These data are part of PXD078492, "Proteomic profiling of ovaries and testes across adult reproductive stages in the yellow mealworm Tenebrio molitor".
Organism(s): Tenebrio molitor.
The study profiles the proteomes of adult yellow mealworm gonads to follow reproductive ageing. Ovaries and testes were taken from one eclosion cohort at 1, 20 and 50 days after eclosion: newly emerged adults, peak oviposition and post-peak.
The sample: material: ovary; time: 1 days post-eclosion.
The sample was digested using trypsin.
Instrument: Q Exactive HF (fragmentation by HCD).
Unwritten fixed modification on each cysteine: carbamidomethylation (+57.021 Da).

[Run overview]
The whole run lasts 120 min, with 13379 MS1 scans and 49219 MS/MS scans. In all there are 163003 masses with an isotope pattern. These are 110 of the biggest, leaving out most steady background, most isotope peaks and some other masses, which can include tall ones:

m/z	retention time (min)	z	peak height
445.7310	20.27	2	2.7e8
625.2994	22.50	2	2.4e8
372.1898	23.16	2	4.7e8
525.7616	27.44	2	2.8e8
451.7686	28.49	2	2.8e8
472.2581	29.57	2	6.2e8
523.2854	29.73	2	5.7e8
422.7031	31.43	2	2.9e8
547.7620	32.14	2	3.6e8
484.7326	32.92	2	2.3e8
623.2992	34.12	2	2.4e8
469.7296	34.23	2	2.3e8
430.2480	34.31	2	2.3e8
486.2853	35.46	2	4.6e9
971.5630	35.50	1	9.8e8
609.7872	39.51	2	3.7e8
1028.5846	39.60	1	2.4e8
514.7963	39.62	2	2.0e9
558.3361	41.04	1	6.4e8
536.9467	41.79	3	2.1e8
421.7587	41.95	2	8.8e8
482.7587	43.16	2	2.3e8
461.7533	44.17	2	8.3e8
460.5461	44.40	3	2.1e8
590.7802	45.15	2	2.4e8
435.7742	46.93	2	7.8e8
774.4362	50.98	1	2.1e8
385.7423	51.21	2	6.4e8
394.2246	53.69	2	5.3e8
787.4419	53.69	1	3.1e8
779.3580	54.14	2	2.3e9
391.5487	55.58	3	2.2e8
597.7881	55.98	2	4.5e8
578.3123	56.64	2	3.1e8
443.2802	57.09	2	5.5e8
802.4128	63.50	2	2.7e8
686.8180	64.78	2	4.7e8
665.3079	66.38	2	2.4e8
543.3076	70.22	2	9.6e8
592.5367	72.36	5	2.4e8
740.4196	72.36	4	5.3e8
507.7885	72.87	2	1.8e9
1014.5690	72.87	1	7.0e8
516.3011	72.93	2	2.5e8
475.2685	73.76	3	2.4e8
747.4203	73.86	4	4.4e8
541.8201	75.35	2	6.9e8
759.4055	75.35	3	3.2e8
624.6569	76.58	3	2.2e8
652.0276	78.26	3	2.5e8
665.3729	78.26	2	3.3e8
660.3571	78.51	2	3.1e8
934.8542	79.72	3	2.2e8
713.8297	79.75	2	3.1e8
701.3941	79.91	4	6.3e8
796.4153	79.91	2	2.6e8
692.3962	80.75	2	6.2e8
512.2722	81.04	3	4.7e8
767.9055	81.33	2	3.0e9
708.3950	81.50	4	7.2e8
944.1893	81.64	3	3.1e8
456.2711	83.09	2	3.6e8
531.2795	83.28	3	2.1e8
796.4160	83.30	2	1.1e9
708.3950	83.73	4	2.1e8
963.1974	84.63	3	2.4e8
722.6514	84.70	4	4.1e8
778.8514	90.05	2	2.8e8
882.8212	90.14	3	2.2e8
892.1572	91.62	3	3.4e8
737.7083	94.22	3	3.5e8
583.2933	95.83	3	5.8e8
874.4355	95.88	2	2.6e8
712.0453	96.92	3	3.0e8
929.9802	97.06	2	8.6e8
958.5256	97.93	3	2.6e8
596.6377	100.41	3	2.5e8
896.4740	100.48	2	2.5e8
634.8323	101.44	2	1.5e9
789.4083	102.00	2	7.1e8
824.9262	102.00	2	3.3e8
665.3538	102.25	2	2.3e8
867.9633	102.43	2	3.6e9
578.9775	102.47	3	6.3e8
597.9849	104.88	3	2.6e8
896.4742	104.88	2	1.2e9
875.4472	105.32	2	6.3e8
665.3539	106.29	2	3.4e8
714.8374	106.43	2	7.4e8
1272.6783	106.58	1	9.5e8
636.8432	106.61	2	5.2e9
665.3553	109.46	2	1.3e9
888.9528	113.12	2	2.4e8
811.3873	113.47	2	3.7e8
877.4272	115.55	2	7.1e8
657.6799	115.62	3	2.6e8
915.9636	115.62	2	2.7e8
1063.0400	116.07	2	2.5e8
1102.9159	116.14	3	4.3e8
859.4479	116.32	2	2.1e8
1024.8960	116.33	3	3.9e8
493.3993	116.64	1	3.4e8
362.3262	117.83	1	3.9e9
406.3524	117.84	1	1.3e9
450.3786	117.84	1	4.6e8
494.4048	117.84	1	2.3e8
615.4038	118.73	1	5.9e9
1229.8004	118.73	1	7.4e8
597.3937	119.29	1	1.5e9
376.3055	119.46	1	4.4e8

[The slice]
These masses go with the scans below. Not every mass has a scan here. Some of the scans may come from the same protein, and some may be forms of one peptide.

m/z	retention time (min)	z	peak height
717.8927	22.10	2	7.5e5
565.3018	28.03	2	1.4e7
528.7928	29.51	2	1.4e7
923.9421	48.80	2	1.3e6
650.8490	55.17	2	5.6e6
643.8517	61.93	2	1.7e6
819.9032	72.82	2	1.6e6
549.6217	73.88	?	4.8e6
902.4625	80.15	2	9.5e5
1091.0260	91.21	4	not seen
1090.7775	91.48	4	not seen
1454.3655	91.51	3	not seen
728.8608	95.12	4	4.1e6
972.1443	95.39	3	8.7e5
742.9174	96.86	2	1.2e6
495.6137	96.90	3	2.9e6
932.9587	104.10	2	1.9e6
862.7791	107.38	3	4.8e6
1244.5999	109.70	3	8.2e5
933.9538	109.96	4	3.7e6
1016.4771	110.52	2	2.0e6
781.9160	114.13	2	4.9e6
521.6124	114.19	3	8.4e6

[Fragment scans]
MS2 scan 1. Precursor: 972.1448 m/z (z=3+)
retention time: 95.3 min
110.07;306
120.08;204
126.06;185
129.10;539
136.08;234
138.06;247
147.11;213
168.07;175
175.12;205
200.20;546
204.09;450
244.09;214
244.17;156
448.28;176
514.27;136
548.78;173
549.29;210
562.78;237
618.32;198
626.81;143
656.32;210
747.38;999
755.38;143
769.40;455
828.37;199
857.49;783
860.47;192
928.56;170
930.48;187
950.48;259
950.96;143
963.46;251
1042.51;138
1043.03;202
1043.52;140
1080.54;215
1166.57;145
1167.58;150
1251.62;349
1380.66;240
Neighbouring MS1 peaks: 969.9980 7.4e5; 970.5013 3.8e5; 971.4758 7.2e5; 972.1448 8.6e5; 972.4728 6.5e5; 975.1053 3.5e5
Likeliest peptide: LGPMEYHPQPVYSFVDGHPVQVGTTR at M+3 [30%] / LGPMEYHPQ(deam)PVYSFVDGHPVQVGTTR at M+2 [25%]
The extra dalton could be deamidation or an isotope peak.
From: F-box domain-containing protein (GEV33_008839, A0A8J6HHY2), if the peptide is right
Peak annotations for the first candidate:
- H immonium, 110.07
- F immonium, 120.08
- Y immonium, 136.08
- y1, 175.12
- b7, 828.37
- y8, 857.49
- y11, 1166.57
- y11 isotope, 1167.58

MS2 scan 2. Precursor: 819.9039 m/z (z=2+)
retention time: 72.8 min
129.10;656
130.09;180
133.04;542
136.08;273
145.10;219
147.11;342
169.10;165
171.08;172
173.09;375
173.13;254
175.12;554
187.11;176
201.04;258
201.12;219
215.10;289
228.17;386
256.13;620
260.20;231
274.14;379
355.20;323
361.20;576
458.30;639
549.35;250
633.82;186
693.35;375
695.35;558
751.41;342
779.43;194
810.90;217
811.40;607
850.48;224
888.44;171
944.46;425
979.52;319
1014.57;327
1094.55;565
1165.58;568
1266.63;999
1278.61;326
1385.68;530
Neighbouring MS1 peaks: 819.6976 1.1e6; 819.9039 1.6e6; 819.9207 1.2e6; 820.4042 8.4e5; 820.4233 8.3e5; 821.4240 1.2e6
Likeliest peptide: RIYFDQQTPEWR [90%]
From: F-box domain-containing protein (GEV33_008839, A0A8J6HHY2)
Peak annotations:
- Y immonium, 136.08
- y1, 175.12
- y2, 361.20
- b5, 695.35
- precursor-H2O++, 810.90
- precursor-NH3++, 811.40
- y7, 944.46
- b10, 1278.61
Probably co-isolated: TATVTADEVSDFVKR (2+, m/z 819.92): b2 173.09, b3 274.14, y4 549.35, y6 751.41, y7 850.48, b9 888.44, y8 979.52, y9 1094.55, y10 1165.58, y11 1266.63

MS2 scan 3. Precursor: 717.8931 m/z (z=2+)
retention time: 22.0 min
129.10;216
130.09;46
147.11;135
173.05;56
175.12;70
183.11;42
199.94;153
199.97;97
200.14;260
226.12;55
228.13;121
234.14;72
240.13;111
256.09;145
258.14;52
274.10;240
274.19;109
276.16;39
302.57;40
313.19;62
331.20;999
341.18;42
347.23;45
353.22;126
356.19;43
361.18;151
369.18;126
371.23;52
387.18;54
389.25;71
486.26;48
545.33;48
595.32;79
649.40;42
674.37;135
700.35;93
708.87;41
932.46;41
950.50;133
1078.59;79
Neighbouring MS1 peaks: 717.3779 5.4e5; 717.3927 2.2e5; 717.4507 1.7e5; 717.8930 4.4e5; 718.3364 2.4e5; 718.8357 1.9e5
Likeliest peptide: no peptide assigned

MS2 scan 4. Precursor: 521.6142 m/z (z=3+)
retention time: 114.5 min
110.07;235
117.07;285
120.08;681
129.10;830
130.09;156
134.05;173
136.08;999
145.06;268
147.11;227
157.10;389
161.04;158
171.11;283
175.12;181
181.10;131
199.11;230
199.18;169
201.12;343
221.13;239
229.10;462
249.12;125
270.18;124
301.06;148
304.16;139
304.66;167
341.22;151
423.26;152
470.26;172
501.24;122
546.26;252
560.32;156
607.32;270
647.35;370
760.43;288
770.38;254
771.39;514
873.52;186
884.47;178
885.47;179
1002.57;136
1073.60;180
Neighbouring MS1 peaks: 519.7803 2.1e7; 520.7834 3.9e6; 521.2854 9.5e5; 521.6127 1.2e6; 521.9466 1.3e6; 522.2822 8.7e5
Likeliest peptide: GSPTFAEILSHYLK [99%]
From: protein-tyrosine-phosphatase (GEV33_013452, A0A8J6H6V9)
Peak annotations:
- H immonium, 110.07
- a2, 117.07
- F immonium, 120.08
- y1-H2O, 129.10
- y1-NH3, 130.09
- Y immonium, 136.08
- b2, 145.06
- y1, 147.11
- PT-CO internal, 171.11
- PT-H2O internal, 181.10
- PT internal, 199.11
- LS internal, 201.12
- TF-CO internal, 221.13
- TF internal, 249.12
- y3, 423.26
- LSHY internal, 501.24
- PTFAE internal, 546.26
- y4, 560.32
- y5, 647.35
- y6, 760.43
- y7, 873.52
- y8, 1002.57
- y9, 1073.60

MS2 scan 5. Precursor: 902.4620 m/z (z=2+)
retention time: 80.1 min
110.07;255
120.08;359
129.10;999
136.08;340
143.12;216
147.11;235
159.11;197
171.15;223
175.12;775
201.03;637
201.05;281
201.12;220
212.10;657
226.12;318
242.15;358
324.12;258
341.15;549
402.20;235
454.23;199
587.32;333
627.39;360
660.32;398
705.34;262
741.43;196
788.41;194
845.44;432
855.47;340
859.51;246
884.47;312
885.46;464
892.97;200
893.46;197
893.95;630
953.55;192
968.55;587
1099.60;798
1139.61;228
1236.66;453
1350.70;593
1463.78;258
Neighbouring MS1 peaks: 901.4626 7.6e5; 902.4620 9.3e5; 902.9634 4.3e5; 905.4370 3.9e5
Likeliest peptide: NPEINHMLNNPELLR [99%]
From: SH2 domain-containing adapter protein D (GEV33_003711, A0A8J6HR25)
Peak annotations:
- H immonium, 110.07
- y1, 175.12
- b2, 212.10
- b3-NH3, 324.12
- b3, 341.15
- b4, 454.23
- y5, 627.39
- b6, 705.34
- y6, 741.43
- y13-NH3++, 788.41
- y14++, 845.44
- y7, 855.47
- precursor-H2O++, 893.46
- precursor-NH3++, 893.95
- y8, 968.55
- y9, 1099.60
- y10, 1236.66
- y11, 1350.70
- y12, 1463.78

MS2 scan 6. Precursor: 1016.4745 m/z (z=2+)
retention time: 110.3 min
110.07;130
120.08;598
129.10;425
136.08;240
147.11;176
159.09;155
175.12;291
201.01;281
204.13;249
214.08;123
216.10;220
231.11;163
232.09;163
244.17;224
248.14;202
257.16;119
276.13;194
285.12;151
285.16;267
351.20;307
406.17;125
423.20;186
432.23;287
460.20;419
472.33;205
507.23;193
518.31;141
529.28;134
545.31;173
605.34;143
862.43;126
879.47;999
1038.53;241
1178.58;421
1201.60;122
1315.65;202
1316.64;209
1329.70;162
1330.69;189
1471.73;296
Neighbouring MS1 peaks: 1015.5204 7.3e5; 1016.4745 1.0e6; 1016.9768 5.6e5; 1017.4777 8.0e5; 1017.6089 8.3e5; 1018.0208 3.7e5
Likeliest peptide: QFFTSENPSDPGNFIFGK [90%]
From: EF-hand domain-containing protein (GEV33_009099, A0A8J6HGD0)
Peak annotations:
- F immonium, 120.08
- y1-H2O, 129.10
- y1, 147.11
- y2, 204.13
- a2, 248.14
- b2, 276.13
- y3, 351.20
- b3, 423.20
- GNFI internal, 432.23
- b4-NH3, 507.23
- PGNFI internal, 529.28
- y8, 879.47
- y11, 1178.58

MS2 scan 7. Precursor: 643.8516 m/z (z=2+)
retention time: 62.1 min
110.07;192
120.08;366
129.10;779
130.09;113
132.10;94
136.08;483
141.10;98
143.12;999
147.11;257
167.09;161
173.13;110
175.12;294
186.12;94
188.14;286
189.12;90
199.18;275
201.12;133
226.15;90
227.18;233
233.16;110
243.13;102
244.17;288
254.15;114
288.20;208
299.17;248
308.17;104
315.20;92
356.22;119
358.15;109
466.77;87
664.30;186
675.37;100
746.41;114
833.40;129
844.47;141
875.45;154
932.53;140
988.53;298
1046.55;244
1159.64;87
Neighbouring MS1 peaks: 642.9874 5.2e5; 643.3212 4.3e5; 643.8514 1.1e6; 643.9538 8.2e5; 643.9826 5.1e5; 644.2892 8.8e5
Likeliest peptide: unidentified

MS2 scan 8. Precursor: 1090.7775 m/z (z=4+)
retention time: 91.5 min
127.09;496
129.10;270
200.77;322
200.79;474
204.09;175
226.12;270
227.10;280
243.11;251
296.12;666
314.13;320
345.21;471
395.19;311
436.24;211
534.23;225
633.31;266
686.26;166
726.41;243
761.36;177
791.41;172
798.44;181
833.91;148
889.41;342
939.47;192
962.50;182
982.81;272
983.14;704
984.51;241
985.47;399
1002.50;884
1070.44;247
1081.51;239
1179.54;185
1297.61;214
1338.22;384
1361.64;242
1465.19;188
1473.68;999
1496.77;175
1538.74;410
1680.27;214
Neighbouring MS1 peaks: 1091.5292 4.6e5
Likeliest peptide: NQYQVQQIPESVPQESEDQQQPIKPVYGTDDQQVSTTK [90%]
From: F-box domain-containing protein (GEV33_008839, A0A8J6HHY2)
Peak annotations:
- y1-H2O, 129.10
- PQ internal, 226.12
- PE internal, 227.10
- b2, 243.11
- PES-H2O internal, 296.12
- PES internal, 314.13
- y4, 436.24
- b4, 534.23
- b5, 633.31
- PQESED internal, 686.26
- b6, 761.36
- y7, 791.41
- y15++, 833.91
- b7, 889.41
- y26+++, 982.81
- y26+++ isotope, 983.14
- b8-NH3, 985.47
- b8, 1002.50
- y11, 1179.54
- b11-H2O, 1297.61
- y26-NH3++, 1465.19
- y26++, 1473.68
- y14, 1538.74

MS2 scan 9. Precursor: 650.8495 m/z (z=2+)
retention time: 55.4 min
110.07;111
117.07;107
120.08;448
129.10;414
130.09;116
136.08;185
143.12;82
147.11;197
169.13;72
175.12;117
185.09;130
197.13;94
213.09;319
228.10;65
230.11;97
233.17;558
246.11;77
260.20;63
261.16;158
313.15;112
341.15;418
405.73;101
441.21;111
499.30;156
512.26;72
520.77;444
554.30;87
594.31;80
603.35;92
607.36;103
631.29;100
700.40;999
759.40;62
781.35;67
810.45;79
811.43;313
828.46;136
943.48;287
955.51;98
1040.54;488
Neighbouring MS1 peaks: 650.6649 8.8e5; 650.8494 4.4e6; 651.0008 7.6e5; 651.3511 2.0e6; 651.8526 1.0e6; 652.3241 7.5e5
Likeliest peptide: IFPDQPSQQLK [99%]
From: F-box domain-containing protein (GEV33_008839, A0A8J6HHY2)
Peak annotations:
- F immonium, 120.08
- y1-H2O, 129.10
- y1-NH3, 130.09
- y1, 147.11
- PS internal, 185.09
- PD internal, 213.09
- a2, 233.17
- y2, 260.20
- b2, 261.16
- QPS internal, 313.15
- PDQ internal, 341.15
- y7-H2O++, 405.73
- QPSQ internal, 441.21
- y9-NH3++, 512.26
- y9++, 520.77
- PSQQL internal, 554.30
- y10++, 594.31
- y5, 603.35
- y6, 700.40
- y7-H2O, 810.45
- y7-NH3, 811.43
- y7, 828.46
- y8, 943.48
- y9, 1040.54

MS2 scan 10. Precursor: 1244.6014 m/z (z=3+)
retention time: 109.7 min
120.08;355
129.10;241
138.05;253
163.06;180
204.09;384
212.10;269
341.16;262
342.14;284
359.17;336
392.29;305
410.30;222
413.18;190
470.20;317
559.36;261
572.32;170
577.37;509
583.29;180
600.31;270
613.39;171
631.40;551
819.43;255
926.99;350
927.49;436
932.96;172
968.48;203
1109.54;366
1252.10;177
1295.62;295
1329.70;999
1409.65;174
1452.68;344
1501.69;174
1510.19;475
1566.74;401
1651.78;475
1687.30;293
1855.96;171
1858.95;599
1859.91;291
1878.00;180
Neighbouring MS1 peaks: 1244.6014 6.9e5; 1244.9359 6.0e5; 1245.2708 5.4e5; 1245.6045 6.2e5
Likeliest peptide: NPFAGLIDSNLSGNNPQQGTENREPLPNPWGGGQR [90%]
From: SH2 domain-containing adapter protein D (GEV33_003711, A0A8J6HR25)
Peak annotations:
- F immonium, 120.08
- b2, 212.10
- b3-H2O, 341.16
- b3-NH3, 342.14
- b3, 359.17
- b4-NH3, 413.18
- b5-NH3, 470.20
- b6-NH3, 583.29
- b6, 600.31
- y17++, 932.96
- y9, 968.48
- y20++, 1109.54
- y23++, 1252.10
- y24++, 1295.62
- y27++, 1452.68
- y28-NH3++, 1501.69
- y28++, 1510.19
- y29++, 1566.74
- y31++, 1651.78
- y32++, 1687.30

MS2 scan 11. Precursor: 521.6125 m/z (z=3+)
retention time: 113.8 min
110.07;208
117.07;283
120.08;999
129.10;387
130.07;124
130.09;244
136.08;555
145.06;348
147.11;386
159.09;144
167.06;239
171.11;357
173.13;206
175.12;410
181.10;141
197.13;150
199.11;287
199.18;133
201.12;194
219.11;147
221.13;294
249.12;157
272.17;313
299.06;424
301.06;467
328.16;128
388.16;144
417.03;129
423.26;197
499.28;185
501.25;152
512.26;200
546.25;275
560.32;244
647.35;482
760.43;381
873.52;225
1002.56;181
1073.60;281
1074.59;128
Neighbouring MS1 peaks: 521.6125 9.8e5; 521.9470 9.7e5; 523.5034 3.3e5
The same precursor as scan 4. The peaks in common include scan 4's y1, y3, y4, y5, y6, y7, y8 and y9.
Likeliest peptide: GSPTFAEILSHYLK [99%]
From: protein-tyrosine-phosphatase (GEV33_013452, A0A8J6H6V9)
Peak annotations:
- H immonium, 110.07
- a2, 117.07
- F immonium, 120.08
- y1-H2O, 129.10
- y1-NH3, 130.09
- Y immonium, 136.08
- b2, 145.06
- y1, 147.11
- PT-CO internal, 171.11
- LS-CO internal, 173.13
- PT-H2O internal, 181.10
- PT internal, 199.11
- LS internal, 201.12
- FA internal, 219.11
- TF-CO internal, 221.13
- TF internal, 249.12
- SHY internal, 388.16
- y3, 423.26
- LSHY internal, 501.25
- PTFAE internal, 546.25
- y4, 560.32
- y5, 647.35
- y6, 760.43
- y7, 873.52
- y8, 1002.56
- y9, 1073.60

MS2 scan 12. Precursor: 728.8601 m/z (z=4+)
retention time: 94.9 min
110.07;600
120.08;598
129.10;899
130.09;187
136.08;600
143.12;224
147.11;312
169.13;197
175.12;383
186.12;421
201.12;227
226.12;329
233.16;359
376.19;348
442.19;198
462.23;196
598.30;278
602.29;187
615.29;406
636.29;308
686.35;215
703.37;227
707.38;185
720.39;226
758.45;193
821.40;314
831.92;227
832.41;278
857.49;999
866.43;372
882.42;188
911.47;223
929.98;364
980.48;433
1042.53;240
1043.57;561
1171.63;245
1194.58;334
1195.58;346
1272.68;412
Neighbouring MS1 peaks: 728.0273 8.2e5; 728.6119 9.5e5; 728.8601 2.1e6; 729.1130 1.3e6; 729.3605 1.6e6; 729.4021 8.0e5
Likeliest peptide: LGPMEYHPQPVYSFVDGHPVQVGTTR at M+1 [60%]
From: F-box domain-containing protein (GEV33_008839, A0A8J6HHY2), if the peptide is right
Peak annotations:
- H immonium, 110.07
- F immonium, 120.08
- Y immonium, 136.08
- a2, 143.12
- y1, 175.12
- y15++, 831.92
- y15++ isotope, 832.41
- y8, 857.49
- y17++, 929.98
- y19++, 1042.53

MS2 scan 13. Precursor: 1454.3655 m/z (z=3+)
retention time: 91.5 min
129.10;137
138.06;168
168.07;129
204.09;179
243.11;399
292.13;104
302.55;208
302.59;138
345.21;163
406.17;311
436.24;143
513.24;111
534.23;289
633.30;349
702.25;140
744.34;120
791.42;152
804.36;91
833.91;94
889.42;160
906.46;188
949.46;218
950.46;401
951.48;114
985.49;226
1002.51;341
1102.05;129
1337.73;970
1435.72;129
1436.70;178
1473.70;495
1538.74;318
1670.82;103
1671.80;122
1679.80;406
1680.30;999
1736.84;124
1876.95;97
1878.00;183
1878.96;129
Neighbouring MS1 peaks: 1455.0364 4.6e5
Likeliest peptide: NQYQVQQIPESVPQESEDQQQPIKPVYGTDDQQVSTTK at M+1 [85%]
From: F-box domain-containing protein (GEV33_008839, A0A8J6HHY2)
Peak annotations:
- y1-H2O, 129.10
- b2, 243.11
- QY internal, 292.13
- b3, 406.17
- y4, 436.24
- b4, 534.23
- b5, 633.30
- b6-NH3, 744.34
- y7, 791.42
- y15++, 833.91
- b7, 889.42
- y8, 906.46
- b8-NH3, 985.49
- b8, 1002.51
- y26++, 1473.70
- y14, 1538.74
- y30-H2O++, 1670.82
- y30++, 1679.80
- y30++ isotope, 1680.30
- y17, 1876.95

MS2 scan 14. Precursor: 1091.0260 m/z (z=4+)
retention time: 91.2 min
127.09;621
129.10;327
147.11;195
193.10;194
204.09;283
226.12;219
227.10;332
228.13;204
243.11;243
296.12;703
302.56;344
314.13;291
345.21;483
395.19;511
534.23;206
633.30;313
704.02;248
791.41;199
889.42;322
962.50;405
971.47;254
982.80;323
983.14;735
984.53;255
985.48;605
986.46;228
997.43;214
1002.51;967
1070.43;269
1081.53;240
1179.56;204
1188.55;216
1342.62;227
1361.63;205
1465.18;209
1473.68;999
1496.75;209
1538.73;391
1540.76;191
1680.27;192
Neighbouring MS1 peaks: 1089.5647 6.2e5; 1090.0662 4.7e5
Likeliest peptide: NQYQVQQIPESVPQESEDQQQPIKPVYGTDDQQVSTTK at M+1 [75%]
From: F-box domain-containing protein (GEV33_008839, A0A8J6HHY2), if the peptide is right
Peak annotations:
- y1-H2O, 129.10
- y1, 147.11
- PQ internal, 226.12
- PE internal, 227.10
- QV internal, 228.13
- b2, 243.11
- PES-H2O internal, 296.12
- PES internal, 314.13
- b4, 534.23
- b5, 633.30
- y7, 791.41
- b7, 889.42
- y26+++, 982.80
- y26+++ isotope, 983.14
- b8-NH3, 985.48
- b8, 1002.51
- b9-H2O, 1081.53
- y11, 1179.56
- y12, 1342.62
- y26-NH3++, 1465.18
- y26++, 1473.68
- y14, 1538.73

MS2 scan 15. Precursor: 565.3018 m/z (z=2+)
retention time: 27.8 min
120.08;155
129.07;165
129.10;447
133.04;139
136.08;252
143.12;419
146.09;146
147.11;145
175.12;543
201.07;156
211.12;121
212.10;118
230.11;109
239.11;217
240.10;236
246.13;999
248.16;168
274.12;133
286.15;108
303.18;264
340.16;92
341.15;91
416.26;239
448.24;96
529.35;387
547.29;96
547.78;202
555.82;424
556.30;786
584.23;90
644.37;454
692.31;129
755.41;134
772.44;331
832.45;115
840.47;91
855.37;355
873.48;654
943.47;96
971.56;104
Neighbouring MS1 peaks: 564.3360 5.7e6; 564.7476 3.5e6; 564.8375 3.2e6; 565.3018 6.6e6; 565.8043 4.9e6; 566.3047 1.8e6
Likeliest peptide: QQTQDLIQR [99%]
From: F-box domain-containing protein (GEV33_008839, A0A8J6HHY2)
Peak annotations:
- y1, 175.12
- QT-H2O internal, 212.10
- QT internal, 230.11
- b2-H2O, 239.11
- b2-NH3, 240.10
- y2-NH3, 286.15
- y2, 303.18
- b3-H2O, 340.16
- b3-NH3, 341.15
- y3, 416.26
- y4, 529.35
- precursor-H2O++, 556.30
- b5-NH3, 584.23
- y5, 644.37
- y6-NH3, 755.41
- y6, 772.44
- y7, 873.48

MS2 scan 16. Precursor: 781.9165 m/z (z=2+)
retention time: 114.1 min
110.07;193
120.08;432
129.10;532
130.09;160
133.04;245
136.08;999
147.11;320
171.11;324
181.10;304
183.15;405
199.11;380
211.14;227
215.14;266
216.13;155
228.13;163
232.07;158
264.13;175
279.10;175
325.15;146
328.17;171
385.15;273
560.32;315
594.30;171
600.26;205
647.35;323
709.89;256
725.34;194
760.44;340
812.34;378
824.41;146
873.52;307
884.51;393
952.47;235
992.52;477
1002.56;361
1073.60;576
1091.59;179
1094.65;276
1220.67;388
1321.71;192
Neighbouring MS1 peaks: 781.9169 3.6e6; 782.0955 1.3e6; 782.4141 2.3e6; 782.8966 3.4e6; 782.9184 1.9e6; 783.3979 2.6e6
Same neutral mass as scan 4, in a different charge state and at about the same time. The peaks in common include scan 4's y1, y4, y5, y6, y7, y8 and y9.
Likeliest peptide: GSPTFAEILSHYLK [99%]
From: protein-tyrosine-phosphatase (GEV33_013452, A0A8J6H6V9)
Peak annotations:
- H immonium, 110.07
- F immonium, 120.08
- y1-H2O, 129.10
- y1-NH3, 130.09
- Y immonium, 136.08
- y1, 147.11
- PT-CO internal, 171.11
- PT-H2O internal, 181.10
- PT internal, 199.11
- b4-H2O, 325.15
- y4, 560.32
- y5, 647.35
- y12++, 709.89
- y6, 760.44
- y7, 873.52
- y8, 1002.56
- y9, 1073.60
- y10, 1220.67
- y11, 1321.71

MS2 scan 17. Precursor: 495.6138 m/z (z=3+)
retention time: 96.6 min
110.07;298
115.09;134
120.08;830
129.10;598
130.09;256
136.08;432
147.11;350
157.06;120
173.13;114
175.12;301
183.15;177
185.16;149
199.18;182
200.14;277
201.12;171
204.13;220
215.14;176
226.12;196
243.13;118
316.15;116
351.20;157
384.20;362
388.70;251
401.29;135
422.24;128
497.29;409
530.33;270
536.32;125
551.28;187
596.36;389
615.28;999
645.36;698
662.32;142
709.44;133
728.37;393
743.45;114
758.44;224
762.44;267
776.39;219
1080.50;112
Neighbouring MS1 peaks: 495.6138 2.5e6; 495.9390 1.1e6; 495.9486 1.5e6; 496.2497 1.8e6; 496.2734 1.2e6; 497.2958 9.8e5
Likeliest peptide: VFHLVIPQEAFGK [99%]
From: Uncharacterized protein (GEV33_000811, A0A8J6HNJ0)
Peak annotations:
- H immonium, 110.07
- F immonium, 120.08
- y1-H2O, 129.10
- y1-NH3, 130.09
- y1, 147.11
- y2, 204.13
- y3, 351.20
- b3, 384.20
- y7++, 388.70
- y4, 422.24
- b4, 497.29
- y5, 551.28
- b5, 596.36
- y6-NH3, 662.32
- b6, 709.44
- y7, 776.39

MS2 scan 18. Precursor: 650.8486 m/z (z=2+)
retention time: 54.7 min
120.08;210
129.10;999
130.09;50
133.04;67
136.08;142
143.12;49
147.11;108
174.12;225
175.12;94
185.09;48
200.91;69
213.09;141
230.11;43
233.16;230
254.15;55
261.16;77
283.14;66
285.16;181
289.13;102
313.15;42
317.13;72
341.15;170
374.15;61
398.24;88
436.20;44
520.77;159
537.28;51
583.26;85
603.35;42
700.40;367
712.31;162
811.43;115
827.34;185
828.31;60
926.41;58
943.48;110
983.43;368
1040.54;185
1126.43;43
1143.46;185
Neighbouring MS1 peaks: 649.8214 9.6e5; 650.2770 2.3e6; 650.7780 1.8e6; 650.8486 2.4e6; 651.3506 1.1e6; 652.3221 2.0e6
Same precursor as scan 9. Recurring here: that scan's b2, y1, y5, y6, y8, y9 and y9++.
Likeliest peptide: IFPDQPSQQLK [99%]
From: F-box domain-containing protein (GEV33_008839, A0A8J6HHY2)
Peak annotations:
- F immonium, 120.08
- y1-H2O, 129.10
- y1-NH3, 130.09
- y1, 147.11
- a2, 233.16
- b2, 261.16
- QPS internal, 313.15
- PDQ internal, 341.15
- y9++, 520.77
- y5, 603.35
- y6, 700.40
- y7-NH3, 811.43
- y8, 943.48
- y9, 1040.54

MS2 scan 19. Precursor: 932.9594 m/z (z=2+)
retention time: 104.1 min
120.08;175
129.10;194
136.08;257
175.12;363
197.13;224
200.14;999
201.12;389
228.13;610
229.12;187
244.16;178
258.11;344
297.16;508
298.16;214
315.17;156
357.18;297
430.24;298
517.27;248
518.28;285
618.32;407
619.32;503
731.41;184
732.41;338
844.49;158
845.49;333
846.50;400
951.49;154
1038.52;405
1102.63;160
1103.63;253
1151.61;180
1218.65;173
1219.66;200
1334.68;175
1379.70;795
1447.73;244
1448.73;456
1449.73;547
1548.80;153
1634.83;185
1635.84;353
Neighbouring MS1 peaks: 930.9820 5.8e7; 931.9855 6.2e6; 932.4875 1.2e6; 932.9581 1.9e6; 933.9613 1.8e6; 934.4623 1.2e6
Likeliest peptide: DIQEPMLSATSEQFIR [90%]
From: SH2 domain-containing adapter protein D (GEV33_003711, A0A8J6HR25)
Peak annotations:
- F immonium, 120.08
- y1, 175.12
- a2, 201.12
- b2, 229.12
- b3, 357.18
- y8, 951.49
- y9, 1038.52
- y10, 1151.61
- y12, 1379.70

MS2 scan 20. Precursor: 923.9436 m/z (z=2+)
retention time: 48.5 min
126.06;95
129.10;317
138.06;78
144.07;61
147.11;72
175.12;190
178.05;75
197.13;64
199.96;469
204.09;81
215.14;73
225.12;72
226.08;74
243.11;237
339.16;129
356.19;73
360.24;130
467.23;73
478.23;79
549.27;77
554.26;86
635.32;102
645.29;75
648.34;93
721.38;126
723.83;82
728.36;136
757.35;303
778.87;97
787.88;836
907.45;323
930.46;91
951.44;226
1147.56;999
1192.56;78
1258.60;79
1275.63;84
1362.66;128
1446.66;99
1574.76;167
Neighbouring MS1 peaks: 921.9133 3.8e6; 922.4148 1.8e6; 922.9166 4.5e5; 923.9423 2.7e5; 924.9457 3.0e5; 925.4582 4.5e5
Likeliest peptide: EINQSQPVSTDVASTDR [99%]
From: F-box domain-containing protein (GEV33_008839, A0A8J6HHY2)
Peak annotations:
- y1, 175.12
- a2, 215.14
- b2-H2O, 225.12
- b3-H2O, 339.16
- INQ internal, 356.19
- b4-H2O, 467.23
- y4, 478.23
- y5, 549.27
- b5-H2O, 554.26
- y6, 648.34
- y9, 951.44
- y11, 1147.56
- y12-NH3, 1258.60
- y12, 1275.63
- y13, 1362.66

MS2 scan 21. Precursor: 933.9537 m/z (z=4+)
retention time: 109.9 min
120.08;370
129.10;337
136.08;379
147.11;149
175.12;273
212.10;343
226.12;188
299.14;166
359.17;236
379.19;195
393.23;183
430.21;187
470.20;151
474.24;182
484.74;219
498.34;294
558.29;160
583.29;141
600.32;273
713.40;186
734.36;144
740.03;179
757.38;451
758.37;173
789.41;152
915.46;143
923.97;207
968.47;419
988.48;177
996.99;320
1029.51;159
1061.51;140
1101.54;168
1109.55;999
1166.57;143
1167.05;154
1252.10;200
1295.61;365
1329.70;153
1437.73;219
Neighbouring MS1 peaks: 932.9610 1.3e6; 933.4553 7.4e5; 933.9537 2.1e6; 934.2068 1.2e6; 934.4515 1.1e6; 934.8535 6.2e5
Likeliest peptide: NPFAGLIDSNLSGNNPQQGTENREPLPNPWGGGQR at M+1 [98%]
From: SH2 domain-containing adapter protein D (GEV33_003711, A0A8J6HR25)
Peak annotations:
- F immonium, 120.08
- y1, 175.12
- b2, 212.10
- PQ internal, 226.12
- b3, 359.17
- y7++, 379.19
- b4, 430.21
- b5-NH3, 470.20
- y5, 474.24
- y9++, 484.74
- b6-NH3, 583.29
- b6, 600.32
- b7, 713.40
- y20+++, 740.03
- y7, 757.38
- y14++, 789.41
- b9, 915.46
- y9, 968.47
- y18-NH3++, 988.48
- y18++, 996.99
- b10, 1029.51
- y31+++, 1101.54
- y20++, 1109.55
- y21++, 1166.57
- y23++, 1252.10
- y24++, 1295.61

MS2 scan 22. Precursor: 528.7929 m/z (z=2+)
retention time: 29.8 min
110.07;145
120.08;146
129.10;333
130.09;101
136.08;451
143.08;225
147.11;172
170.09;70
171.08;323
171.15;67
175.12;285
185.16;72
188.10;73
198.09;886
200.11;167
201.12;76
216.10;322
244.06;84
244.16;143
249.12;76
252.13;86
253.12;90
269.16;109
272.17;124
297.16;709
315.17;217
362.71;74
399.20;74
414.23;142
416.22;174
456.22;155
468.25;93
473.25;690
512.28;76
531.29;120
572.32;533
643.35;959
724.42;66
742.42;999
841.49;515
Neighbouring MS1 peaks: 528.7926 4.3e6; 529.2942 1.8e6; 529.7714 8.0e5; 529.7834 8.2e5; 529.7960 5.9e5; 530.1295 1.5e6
Likeliest peptide: no confident match

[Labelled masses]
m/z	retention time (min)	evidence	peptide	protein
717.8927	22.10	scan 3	not assigned	-
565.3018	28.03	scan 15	QQTQDLIQR	F-box domain-containing protein (A0A8J6HHY2)
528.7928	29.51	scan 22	not assigned	-
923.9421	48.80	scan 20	EINQSQPVSTDVASTDR	F-box domain-containing protein (A0A8J6HHY2)
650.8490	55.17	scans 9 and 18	IFPDQPSQQLK	F-box domain-containing protein (A0A8J6HHY2)
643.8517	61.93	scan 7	not assigned	-
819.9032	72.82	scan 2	RIYFDQQTPEWR	F-box domain-containing protein (A0A8J6HHY2)
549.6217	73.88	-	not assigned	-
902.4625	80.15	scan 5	NPEINHMLNNPELLR	SH2 domain-containing adapter protein D (A0A8J6HR25)
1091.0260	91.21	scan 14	NQYQVQQIPESVPQESEDQQQPIKPVYGTDDQQVSTTK at M+1 (uncertain)	F-box domain-containing protein (A0A8J6HHY2), if the peptide is right
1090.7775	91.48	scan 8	NQYQVQQIPESVPQESEDQQQPIKPVYGTDDQQVSTTK	F-box domain-containing protein (A0A8J6HHY2)
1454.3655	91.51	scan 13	NQYQVQQIPESVPQESEDQQQPIKPVYGTDDQQVSTTK at M+1	F-box domain-containing protein (A0A8J6HHY2)
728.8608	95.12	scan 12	LGPMEYHPQPVYSFVDGHPVQVGTTR at M+1 (uncertain)	F-box domain-containing protein (A0A8J6HHY2), if the peptide is right
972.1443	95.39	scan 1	LGPMEYHPQPVYSFVDGHPVQVGTTR at M+3 (only a guess)	F-box domain-containing protein (A0A8J6HHY2), if the peptide is right
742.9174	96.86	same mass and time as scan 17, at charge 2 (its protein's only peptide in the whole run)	VFHLVIPQEAFGK	Uncharacterized protein (A0A8J6HNJ0) (rests on one peptide)
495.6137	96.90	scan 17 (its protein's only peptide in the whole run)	VFHLVIPQEAFGK	Uncharacterized protein (A0A8J6HNJ0) (rests on one peptide)
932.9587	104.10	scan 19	DIQEPMLSATSEQFIR	SH2 domain-containing adapter protein D (A0A8J6HR25)
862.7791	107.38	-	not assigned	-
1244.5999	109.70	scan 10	NPFAGLIDSNLSGNNPQQGTENREPLPNPWGGGQR	SH2 domain-containing adapter protein D (A0A8J6HR25)
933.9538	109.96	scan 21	NPFAGLIDSNLSGNNPQQGTENREPLPNPWGGGQR at M+1	SH2 domain-containing adapter protein D (A0A8J6HR25)
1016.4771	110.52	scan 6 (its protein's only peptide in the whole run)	QFFTSENPSDPGNFIFGK	EF-hand domain-containing protein (A0A8J6HGD0) (rests on one peptide)
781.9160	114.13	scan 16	GSPTFAEILSHYLK	protein-tyrosine-phosphatase (A0A8J6H6V9)
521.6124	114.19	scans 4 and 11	GSPTFAEILSHYLK	protein-tyrosine-phosphatase (A0A8J6H6V9)

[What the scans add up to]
- Scans 2, 8, 9, 13, 15, 18 and 20: 5 peptides of F-box domain-containing protein (GEV33_008839, A0A8J6HHY2). These scans cover residues 664-675, 722-758 and 828-865 of its 1315 residues. Scans 1, 12 and 14 may belong here too.
- Scans 5, 10, 19 and 21: 3 peptides of SH2 domain-containing adapter protein D (GEV33_003711, A0A8J6HR25). These scans cover residues 358-372 and 414-464 of its 1082 residues.